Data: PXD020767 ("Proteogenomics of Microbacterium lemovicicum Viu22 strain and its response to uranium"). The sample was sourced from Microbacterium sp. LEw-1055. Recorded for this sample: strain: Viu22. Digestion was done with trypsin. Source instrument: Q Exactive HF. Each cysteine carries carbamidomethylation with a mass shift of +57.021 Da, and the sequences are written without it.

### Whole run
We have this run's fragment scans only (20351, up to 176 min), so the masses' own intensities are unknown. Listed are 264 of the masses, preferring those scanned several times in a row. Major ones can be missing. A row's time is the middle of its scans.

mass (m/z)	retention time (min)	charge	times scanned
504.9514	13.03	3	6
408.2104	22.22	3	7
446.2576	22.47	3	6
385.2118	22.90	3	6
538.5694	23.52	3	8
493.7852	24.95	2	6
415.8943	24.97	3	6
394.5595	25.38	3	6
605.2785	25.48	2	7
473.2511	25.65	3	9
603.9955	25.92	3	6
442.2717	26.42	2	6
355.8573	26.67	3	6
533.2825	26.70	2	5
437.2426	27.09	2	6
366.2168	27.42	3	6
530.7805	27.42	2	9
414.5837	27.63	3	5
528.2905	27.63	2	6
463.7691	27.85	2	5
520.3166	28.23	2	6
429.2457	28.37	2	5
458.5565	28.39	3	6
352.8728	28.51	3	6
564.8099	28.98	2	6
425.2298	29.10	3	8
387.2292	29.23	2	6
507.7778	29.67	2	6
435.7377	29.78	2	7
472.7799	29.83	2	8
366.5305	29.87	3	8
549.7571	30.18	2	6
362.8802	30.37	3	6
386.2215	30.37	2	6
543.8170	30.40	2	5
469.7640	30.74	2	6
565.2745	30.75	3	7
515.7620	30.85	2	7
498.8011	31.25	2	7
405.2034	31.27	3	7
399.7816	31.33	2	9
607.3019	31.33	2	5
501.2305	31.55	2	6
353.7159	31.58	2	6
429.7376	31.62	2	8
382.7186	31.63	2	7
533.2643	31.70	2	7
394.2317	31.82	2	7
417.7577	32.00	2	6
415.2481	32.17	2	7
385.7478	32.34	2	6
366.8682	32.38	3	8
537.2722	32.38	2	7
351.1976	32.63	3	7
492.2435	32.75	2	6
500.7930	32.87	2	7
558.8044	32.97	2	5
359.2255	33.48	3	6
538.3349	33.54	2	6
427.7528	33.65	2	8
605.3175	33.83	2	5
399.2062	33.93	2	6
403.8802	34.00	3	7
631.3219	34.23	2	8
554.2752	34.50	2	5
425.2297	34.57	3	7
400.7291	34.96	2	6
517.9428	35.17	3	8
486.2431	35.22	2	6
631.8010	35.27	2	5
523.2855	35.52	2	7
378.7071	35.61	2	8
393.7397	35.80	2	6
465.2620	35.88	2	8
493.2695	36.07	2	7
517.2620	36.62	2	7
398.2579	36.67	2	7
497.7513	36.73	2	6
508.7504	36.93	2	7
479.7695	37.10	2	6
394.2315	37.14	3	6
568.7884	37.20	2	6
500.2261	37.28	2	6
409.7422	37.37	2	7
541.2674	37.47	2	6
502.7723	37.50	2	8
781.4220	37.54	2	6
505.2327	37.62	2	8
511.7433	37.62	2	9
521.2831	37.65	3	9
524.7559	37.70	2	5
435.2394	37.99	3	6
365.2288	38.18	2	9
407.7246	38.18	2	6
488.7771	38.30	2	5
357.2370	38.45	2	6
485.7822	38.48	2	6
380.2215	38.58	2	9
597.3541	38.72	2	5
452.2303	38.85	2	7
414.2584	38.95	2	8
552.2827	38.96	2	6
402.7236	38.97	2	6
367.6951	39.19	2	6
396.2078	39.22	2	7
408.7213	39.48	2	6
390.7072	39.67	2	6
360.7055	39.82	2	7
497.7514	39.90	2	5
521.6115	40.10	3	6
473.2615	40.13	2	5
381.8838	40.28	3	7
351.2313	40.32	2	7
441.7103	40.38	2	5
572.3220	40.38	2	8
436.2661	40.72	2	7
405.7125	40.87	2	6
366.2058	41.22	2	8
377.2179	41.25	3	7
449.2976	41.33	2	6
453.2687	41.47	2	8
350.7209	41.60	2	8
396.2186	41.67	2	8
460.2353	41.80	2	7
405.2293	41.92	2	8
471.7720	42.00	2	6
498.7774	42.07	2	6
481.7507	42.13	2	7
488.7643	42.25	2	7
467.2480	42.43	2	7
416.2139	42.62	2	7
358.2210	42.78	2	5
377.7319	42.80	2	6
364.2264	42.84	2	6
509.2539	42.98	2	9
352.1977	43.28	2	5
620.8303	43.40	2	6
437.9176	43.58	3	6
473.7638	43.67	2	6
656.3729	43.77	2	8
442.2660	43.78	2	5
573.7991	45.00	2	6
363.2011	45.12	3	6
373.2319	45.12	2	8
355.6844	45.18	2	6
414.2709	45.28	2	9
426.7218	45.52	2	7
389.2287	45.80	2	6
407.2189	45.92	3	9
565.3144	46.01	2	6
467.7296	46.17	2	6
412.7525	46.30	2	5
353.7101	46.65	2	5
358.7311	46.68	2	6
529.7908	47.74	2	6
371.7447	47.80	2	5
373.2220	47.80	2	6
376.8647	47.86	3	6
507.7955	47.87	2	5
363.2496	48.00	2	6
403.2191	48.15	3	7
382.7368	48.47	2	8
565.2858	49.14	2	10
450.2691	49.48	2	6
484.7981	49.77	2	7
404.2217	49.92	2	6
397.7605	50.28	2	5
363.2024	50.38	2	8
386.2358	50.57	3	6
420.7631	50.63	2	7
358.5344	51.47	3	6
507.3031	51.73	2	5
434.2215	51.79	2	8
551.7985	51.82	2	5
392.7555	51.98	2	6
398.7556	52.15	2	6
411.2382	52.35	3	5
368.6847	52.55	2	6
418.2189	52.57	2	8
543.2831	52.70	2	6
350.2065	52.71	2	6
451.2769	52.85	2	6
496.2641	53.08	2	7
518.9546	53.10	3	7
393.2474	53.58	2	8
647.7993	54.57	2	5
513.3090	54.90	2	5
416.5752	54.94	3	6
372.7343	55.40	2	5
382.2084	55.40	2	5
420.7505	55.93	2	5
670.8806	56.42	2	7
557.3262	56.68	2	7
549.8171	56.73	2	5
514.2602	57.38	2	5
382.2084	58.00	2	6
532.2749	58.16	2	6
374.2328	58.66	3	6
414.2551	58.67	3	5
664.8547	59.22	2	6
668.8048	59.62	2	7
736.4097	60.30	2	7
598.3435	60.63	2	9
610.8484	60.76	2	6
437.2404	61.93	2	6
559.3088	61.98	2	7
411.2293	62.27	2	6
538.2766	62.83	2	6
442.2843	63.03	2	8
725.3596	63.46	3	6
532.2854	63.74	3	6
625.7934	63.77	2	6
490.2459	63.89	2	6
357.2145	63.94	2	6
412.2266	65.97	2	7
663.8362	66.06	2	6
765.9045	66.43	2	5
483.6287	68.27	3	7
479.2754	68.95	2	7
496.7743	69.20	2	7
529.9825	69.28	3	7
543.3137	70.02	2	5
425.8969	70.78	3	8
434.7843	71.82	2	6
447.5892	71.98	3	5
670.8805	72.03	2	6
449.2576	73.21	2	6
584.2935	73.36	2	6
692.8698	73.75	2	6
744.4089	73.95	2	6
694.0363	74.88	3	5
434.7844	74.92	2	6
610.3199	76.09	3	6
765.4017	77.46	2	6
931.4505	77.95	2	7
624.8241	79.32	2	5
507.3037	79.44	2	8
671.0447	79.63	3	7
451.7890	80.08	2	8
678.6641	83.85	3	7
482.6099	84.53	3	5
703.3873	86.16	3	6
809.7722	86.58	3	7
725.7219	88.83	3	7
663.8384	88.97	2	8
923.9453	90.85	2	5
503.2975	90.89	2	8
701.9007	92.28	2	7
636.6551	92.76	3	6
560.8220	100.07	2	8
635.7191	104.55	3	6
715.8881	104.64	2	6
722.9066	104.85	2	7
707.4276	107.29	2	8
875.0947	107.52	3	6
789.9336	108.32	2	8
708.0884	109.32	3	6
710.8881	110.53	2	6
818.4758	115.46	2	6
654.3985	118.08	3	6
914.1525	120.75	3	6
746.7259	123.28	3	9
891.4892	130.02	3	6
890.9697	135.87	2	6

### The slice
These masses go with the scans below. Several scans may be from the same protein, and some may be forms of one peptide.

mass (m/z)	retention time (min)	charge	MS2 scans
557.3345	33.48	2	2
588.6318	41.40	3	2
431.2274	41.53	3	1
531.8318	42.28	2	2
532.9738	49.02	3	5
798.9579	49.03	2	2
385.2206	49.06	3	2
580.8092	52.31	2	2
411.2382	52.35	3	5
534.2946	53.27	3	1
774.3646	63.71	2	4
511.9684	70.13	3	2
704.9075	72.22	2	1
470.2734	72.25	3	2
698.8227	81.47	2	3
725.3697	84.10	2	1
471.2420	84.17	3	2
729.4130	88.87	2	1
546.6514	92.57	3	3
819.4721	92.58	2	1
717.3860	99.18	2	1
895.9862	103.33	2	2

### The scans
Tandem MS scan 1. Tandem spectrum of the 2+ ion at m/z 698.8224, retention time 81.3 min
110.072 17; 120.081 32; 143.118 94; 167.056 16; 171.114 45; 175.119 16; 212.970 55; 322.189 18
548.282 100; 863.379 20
Leading candidate: GLESFAEDPEFR
Estimated probability: 0.90
Peak identities: 120.081 = F immonium, 143.118 = a2, 171.114 = b2, 175.119 = y1, 322.189 = y2, 548.282 = y4, 863.379 = y7

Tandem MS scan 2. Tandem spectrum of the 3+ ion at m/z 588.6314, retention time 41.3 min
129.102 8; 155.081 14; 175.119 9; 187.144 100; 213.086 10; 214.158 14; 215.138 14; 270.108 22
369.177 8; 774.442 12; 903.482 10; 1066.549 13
Leading candidate: TLDPGVDYEVDEKKR
Estimated probability: 0.90
Peak identities: 155.081 = internal-PG, 175.119 = y1, 187.144 = a2, 213.086 = internal-DP, 215.138 = b2, 270.108 = internal-DPG, 369.177 = internal-DPGV, 774.442 = y6, 903.482 = y7, 1066.549 = y8

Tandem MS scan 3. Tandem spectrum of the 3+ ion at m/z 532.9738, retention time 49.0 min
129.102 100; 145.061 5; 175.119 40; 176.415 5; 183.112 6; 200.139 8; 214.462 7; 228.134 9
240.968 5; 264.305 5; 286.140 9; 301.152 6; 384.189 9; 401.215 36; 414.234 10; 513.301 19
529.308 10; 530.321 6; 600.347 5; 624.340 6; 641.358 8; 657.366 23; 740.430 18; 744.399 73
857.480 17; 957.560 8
Leading candidate: KGDLVQVISGAKPER
Estimated probability: 0.99
From: Large ribosomal subunit protein uL24 (rplX, A0A2K2XRT7, Microbacterium testaceum)
Peak identities: 145.061 = internal-SG, 175.119 = y1, 200.139 = internal-AK, 228.134 = internal-VQ, 286.140 = internal-GDL, 301.152 = b3, 384.189 = y3-NH3, 401.215 = y3, 414.234 = b4, 513.301 = b5, 529.308 = y4, 600.347 = y5, 624.340 = b6-NH3, 641.358 = b6, 657.366 = y6, 740.430 = b7, 744.399 = y7, 857.480 = y8

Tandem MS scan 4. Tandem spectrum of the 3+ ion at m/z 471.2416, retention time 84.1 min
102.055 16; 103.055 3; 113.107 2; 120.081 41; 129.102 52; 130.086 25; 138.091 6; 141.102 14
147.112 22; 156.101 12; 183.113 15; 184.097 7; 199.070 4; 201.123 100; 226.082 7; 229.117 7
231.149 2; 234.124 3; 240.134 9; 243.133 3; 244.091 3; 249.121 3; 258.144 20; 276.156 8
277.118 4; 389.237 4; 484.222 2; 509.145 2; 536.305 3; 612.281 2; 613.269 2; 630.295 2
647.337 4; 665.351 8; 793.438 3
Leading candidate: DLENFKEFIEK
Estimated probability: 0.99
Peak identities: 102.055 = E immonium, 120.081 = F immonium, 129.102 = y1-H2O, 130.086 = y1-NH3, 147.112 = y1, 201.123 = a2, 226.082 = internal-EN-H2O, 229.117 = b2, 243.133 = internal-LE, 244.091 = internal-EN, 249.121 = internal-EF-CO, 258.144 = y2-H2O, 276.156 = y2, 277.118 = internal-EF, 389.237 = y3, 536.305 = y4, 647.337 = y5-H2O, 665.351 = y5, 793.438 = y6

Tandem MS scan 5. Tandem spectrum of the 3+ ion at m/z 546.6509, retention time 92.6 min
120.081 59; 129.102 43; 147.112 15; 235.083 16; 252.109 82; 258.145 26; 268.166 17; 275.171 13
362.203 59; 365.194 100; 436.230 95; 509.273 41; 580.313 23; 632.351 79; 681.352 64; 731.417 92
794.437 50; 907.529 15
Leading candidate: NHIAPVVLLTAFSQK
Estimated probability: 0.99
From: Transcriptional regulatory protein PdtaR (NS220_00490, A0A147F1Q7, Microbacterium testaceum)
Peak identities: 120.081 = F immonium, 129.102 = y1-H2O, 147.112 = y1, 235.083 = b2-NH3, 252.109 = b2, 258.145 = y2-NH3, 268.166 = internal-APV, 275.171 = y2, 362.203 = y3, 365.194 = b3, 436.230 = b4, 509.273 = y4, 580.313 = y5, 632.351 = b6, 681.352 = y6, 731.417 = b7, 794.437 = y7, 907.529 = y8

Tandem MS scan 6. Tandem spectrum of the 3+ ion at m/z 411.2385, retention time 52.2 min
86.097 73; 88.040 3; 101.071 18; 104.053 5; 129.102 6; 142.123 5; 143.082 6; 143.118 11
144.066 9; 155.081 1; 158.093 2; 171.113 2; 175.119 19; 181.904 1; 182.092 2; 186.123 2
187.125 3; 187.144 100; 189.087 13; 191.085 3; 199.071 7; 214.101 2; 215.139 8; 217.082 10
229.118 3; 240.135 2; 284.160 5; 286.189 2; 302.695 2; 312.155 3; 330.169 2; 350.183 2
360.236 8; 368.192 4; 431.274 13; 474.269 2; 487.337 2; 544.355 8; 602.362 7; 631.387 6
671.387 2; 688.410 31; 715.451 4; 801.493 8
Leading candidate: TLDTLGSLAGKR
Estimated probability: 0.99
Peak identities: 86.097 = L/I immonium, 88.040 = D immonium, 143.118 = internal-LG-CO, 158.093 = y1-NH3, 171.113 = internal-LG, 175.119 = y1, 186.123 = internal-GK, 187.144 = a2, 189.087 = internal-DT-CO, 199.071 = internal-DT-H2O, 215.139 = b2, 217.082 = internal-DT, 229.118 = internal-LD, 286.189 = y2-NH3, 312.155 = b3-H2O, 330.169 = b3, 360.236 = y3, 431.274 = y4, 544.355 = y5, 631.387 = y6, 671.387 = y7-NH3, 688.410 = y7, 801.493 = y8

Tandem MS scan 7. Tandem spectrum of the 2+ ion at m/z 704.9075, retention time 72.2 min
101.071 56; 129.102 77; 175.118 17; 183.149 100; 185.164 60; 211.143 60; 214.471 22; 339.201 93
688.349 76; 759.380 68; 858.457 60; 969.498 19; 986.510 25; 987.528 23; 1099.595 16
Leading candidate: VIPLQVAGAFHTR
Estimated probability: 0.99
From: [acyl-carrier-protein] S-malonyltransferase (RSA3_13270, A0A147F5C5, Microbacterium testaceum)
Peak identities: 101.071 = Q immonium, 175.118 = y1, 183.149 = internal-IP-CO, 185.164 = a2, 211.143 = internal-IP, 339.201 = internal-PLQ, 688.349 = y6, 759.380 = y7, 858.457 = y8, 986.510 = y9, 1099.595 = y10

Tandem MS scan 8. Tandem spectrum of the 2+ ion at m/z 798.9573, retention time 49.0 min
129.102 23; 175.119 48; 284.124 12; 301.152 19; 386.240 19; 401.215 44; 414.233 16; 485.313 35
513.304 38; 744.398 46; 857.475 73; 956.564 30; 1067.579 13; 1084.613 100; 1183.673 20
The same neutral mass as scan 3, in a different charge state and at about the same time. Shared peaks include scan 3's b3, b4, b5, y1, y3, y7 and y8.
Leading candidate: KGDLVQVISGAKPER
Estimated probability: 0.99
From: Large ribosomal subunit protein uL24 (rplX, A0A2K2XRT7, Microbacterium testaceum)
Peak identities: 175.119 = y1, 284.124 = b3-NH3, 301.152 = b3, 386.240 = a4, 401.215 = y3, 414.233 = b4, 513.304 = b5, 744.398 = y7, 857.475 = y8, 956.564 = y9, 1067.579 = y10-NH3, 1084.613 = y10, 1183.673 = y11

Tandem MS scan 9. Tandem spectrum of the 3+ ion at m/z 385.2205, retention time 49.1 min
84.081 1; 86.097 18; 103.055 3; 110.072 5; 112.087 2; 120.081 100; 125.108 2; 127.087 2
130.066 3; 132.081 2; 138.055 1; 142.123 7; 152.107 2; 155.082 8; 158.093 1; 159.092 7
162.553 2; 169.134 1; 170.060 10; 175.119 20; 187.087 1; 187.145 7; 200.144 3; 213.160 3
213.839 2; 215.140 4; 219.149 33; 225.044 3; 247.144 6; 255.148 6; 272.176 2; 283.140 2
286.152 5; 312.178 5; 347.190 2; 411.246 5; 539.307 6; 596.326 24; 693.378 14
Leading candidate: FVLTPGGAVHR
Estimated probability: 0.99
Peak identities: 86.097 = L/I immonium, 110.072 = H immonium, 112.087 = R-NH3 immonium, 120.081 = F immonium, 127.087 = internal-PG-CO, 155.082 = internal-PG, 158.093 = y1-NH3, 175.119 = y1, 187.145 = internal-LT-CO, 213.160 = internal-VL, 215.140 = internal-LT, 219.149 = a2, 247.144 = b2, 283.140 = internal-PGGA, 312.178 = y2, 347.190 = y7^2, 411.246 = y3, 539.307 = y5, 596.326 = y6, 693.378 = y7

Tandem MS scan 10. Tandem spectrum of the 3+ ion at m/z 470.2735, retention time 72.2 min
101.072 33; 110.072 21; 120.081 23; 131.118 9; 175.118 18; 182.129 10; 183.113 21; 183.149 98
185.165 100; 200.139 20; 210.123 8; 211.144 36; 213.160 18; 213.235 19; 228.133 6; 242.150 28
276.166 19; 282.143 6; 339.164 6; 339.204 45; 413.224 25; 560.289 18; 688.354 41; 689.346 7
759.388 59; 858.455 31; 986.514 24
Same neutral mass as scan 7, in a different charge state and at about the same time. Recurring here: that scan's y1, y6, y7, y8 and y9.
Leading candidate: VIPLQVAGAFHTR
Estimated probability: 0.99
From: [acyl-carrier-protein] S-malonyltransferase (RSA3_13270, A0A147F5C5, Microbacterium testaceum)
Peak identities: 101.072 = Q immonium, 110.072 = H immonium, 120.081 = F immonium, 175.118 = y1, 183.149 = internal-IP-CO, 185.165 = a2, 200.139 = internal-QV-CO, 211.144 = internal-IP, 213.160 = b2, 228.133 = internal-QV, 242.150 = internal-LQ, 276.166 = y2, 339.204 = internal-PLQ, 413.224 = y3, 560.289 = y4, 688.354 = y6, 759.388 = y7, 858.455 = y8, 986.514 = y9

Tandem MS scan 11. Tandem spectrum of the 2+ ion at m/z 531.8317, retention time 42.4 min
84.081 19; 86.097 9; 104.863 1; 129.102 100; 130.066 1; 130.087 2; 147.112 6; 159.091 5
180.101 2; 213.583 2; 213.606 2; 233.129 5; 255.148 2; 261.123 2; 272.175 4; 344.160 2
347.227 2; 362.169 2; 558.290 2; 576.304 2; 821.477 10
Leading candidate: IKPYTLTVK
Estimated probability: 0.90
Peak identities: 84.081 = K-NH3 immonium, 86.097 = L/I immonium, 129.102 = y1-H2O, 130.087 = y1-NH3, 147.112 = y1, 272.175 = y5-H2O^2, 347.227 = y3, 821.477 = y7

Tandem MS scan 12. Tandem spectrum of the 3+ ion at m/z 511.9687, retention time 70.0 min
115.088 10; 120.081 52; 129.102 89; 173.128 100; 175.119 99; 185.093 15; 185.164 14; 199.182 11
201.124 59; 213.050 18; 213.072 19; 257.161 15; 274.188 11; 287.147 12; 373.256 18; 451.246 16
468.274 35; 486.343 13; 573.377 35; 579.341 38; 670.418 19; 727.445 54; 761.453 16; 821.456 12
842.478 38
Leading candidate: RFFKIDGPSIVVR
Estimated probability: 0.50
Runners-up: RFFKIDGPSLVVR [0.50]
From: Pyruvate dehydrogenase (Acetyl-transferring), homodimeric type (aceE, A0ACD4BAR4, Microbacterium maritypicum)
Peak identities (best match): 120.081 = F immonium, 173.128 = internal-SI-CO, 175.119 = y1, 185.093 = internal-PS, 201.124 = internal-SI, 257.161 = y2-NH3, 274.188 = y2, 287.147 = b2-NH3, 373.256 = y3, 451.246 = b3, 486.343 = y4, 573.377 = y5, 579.341 = b4, 670.418 = y6, 727.445 = y7, 842.478 = y8

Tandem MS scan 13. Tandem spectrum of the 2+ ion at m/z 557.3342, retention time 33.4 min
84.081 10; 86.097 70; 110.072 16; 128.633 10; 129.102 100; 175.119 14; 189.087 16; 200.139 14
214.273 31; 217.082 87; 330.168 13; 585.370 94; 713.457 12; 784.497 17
Leading candidate: SEIAKPVLTR
Estimated probability: 0.99
From: Uroporphyrinogen-III synthase (DC432_03215, A0A2T7WXM6, Microbacterium testaceum)
Peak identities: 84.081 = K-NH3 immonium, 86.097 = L/I immonium, 175.119 = y1, 189.087 = a2, 200.139 = internal-AK, 217.082 = b2, 330.168 = b3, 585.370 = y5, 713.457 = y6, 784.497 = y7

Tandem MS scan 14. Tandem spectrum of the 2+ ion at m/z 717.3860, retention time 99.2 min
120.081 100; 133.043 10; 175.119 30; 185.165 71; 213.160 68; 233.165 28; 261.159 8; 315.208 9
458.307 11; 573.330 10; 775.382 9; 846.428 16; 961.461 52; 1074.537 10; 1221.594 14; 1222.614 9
Leading candidate: VLFLDASDDALVR
Estimated probability: 0.99
Peak identities: 120.081 = F immonium, 175.119 = y1, 185.165 = a2, 213.160 = b2, 233.165 = internal-LF-CO, 261.159 = internal-LF, 458.307 = y4, 573.330 = y5, 775.382 = y7, 846.428 = y8, 961.461 = y9, 1074.537 = y10, 1221.594 = y11

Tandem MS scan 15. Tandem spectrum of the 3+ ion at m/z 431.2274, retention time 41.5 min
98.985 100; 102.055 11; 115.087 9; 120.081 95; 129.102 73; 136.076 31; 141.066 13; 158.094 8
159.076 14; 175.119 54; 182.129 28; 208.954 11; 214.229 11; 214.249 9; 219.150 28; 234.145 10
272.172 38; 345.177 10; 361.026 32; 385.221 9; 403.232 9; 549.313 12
Leading candidate: none found

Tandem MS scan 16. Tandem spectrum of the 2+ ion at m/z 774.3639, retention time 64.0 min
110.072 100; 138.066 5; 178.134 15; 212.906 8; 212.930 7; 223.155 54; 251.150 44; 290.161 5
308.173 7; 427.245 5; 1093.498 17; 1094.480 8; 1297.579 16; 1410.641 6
Leading candidate: HLGFPFRTEDNQS
Estimated probability: 0.90
Peak identities: 110.072 = H immonium, 223.155 = a2, 251.150 = b2, 290.161 = b3-H2O, 308.173 = b3, 1093.498 = y9, 1297.579 = y11, 1410.641 = y12

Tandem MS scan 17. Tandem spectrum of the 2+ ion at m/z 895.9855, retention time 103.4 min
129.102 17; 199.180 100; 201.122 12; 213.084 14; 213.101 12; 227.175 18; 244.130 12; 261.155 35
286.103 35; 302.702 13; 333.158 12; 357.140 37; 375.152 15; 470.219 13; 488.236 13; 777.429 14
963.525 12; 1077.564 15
Leading candidate: LISDTAINSVANFALNK
Estimated probability: 0.90
Peak identities: 129.102 = y1-H2O, 199.180 = a2, 201.122 = internal-IS, 227.175 = b2, 244.130 = y2-NH3, 261.155 = y2, 333.158 = internal-ANF, 375.152 = internal-SDTA, 777.429 = y7, 963.525 = y9, 1077.564 = y10

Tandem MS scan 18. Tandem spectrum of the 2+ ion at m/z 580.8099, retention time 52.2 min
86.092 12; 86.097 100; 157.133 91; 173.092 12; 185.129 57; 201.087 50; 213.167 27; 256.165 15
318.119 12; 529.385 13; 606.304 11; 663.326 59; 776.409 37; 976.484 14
Leading candidate: AIAEIGTAVCR
Estimated probability: 0.99
Peak identities: 86.097 = L/I immonium, 157.133 = a2, 173.092 = internal-TA, 185.129 = b2, 201.087 = internal-AE, 256.165 = b3, 606.304 = y5, 663.326 = y6, 776.409 = y7, 976.484 = y9

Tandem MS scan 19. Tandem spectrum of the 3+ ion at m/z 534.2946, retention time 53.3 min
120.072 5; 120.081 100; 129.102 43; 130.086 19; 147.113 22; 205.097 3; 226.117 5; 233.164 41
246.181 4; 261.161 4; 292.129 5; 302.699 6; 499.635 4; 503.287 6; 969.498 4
Leading candidate: LFGSVKTDHIADAVK
Estimated probability: 0.90
Peak identities: 120.081 = F immonium, 129.102 = y1-H2O, 130.086 = y1-NH3, 147.113 = y1, 205.097 = internal-FG, 233.164 = a2, 246.181 = y2, 261.161 = b2, 292.129 = internal-FGS, 503.287 = y5, 969.498 = y9

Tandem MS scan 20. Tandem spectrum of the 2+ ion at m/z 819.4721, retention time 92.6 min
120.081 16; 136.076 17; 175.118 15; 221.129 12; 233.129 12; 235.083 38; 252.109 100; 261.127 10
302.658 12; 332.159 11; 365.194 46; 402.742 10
Leading candidate: NHIAPVVLLTAFSQK
Estimated probability: 0.60
From: Transcriptional regulatory protein PdtaR (NS220_00490, A0A147F1Q7, Microbacterium testaceum), if the peptide is right
Peak identities: 120.081 = F immonium, 235.083 = b2-NH3, 252.109 = b2, 365.194 = b3

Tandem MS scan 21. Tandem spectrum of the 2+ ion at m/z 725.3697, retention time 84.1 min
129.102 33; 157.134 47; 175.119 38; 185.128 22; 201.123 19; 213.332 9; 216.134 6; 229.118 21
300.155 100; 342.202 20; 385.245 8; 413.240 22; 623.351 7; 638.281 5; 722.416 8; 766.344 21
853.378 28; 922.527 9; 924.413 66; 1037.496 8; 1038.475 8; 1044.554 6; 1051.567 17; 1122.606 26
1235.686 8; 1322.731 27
Leading candidate: AIDLIASGAFSGGDR
Estimated probability: 0.99
Peak identities: 157.134 = a2, 175.119 = y1, 185.128 = b2, 201.123 = internal-ID-CO, 229.118 = internal-ID, 300.155 = b3, 342.202 = internal-IDL, 385.245 = a4, 413.240 = b4, 638.281 = y6, 766.344 = y8, 853.378 = y9, 924.413 = y10, 1037.496 = y11
Probable second peptide in the scan: KSIAESIVYTALR, 2+, precursor 725.92. Ions: 216.134 = b2, 623.351 = y5, 722.416 = y6, 1122.606 = y10, 1322.731 = y12

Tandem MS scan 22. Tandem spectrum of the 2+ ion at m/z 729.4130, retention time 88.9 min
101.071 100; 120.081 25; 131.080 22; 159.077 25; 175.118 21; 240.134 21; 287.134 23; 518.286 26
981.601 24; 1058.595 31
Leading candidate: SAQLGLSVAIIEEK
Estimated probability: 0.85
Peak identities: 101.071 = Q immonium, 131.080 = a2, 159.077 = b2, 287.134 = b3, 518.286 = y4, 1058.595 = y10

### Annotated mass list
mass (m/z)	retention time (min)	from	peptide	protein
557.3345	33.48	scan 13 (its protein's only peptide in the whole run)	SEIAKPVLTR	Uroporphyrinogen-III synthase (A0A2T7WXM6) (rests on one peptide)
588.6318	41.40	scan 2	TLDPGVDYEVDEKKR	-
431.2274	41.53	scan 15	no label	-
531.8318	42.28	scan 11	IKPYTLTVK	-
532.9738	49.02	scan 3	KGDLVQVISGAKPER	rplX
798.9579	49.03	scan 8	KGDLVQVISGAKPER	rplX
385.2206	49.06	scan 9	FVLTPGGAVHR	-
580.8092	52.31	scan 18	AIAEIGTAVCR	-
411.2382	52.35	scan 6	TLDTLGSLAGKR	-
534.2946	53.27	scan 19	LFGSVKTDHIADAVK	-
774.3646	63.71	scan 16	HLGFPFRTEDNQS	-
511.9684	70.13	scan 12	RFFKIDGPSIVVR (I or L uncertain)	aceE
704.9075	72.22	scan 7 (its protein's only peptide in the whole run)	VIPLQVAGAFHTR	[acyl-carrier-protein] S-malonyltransferase (A0A147F5C5) (rests on one peptide)
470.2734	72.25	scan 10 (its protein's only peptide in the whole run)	VIPLQVAGAFHTR	[acyl-carrier-protein] S-malonyltransferase (A0A147F5C5) (rests on one peptide)
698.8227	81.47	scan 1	GLESFAEDPEFR	-
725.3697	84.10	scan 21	AIDLIASGAFSGGDR	-
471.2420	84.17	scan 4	DLENFKEFIEK	-
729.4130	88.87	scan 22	SAQLGLSVAIIEEK	-
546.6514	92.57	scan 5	NHIAPVVLLTAFSQK	Transcriptional regulatory protein PdtaR (A0A147F1Q7)
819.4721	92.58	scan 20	NHIAPVVLLTAFSQK (uncertain)	Transcriptional regulatory protein PdtaR (A0A147F1Q7), if the peptide is right
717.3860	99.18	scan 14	VLFLDASDDALVR	-
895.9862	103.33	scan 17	LISDTAINSVANFALNK	-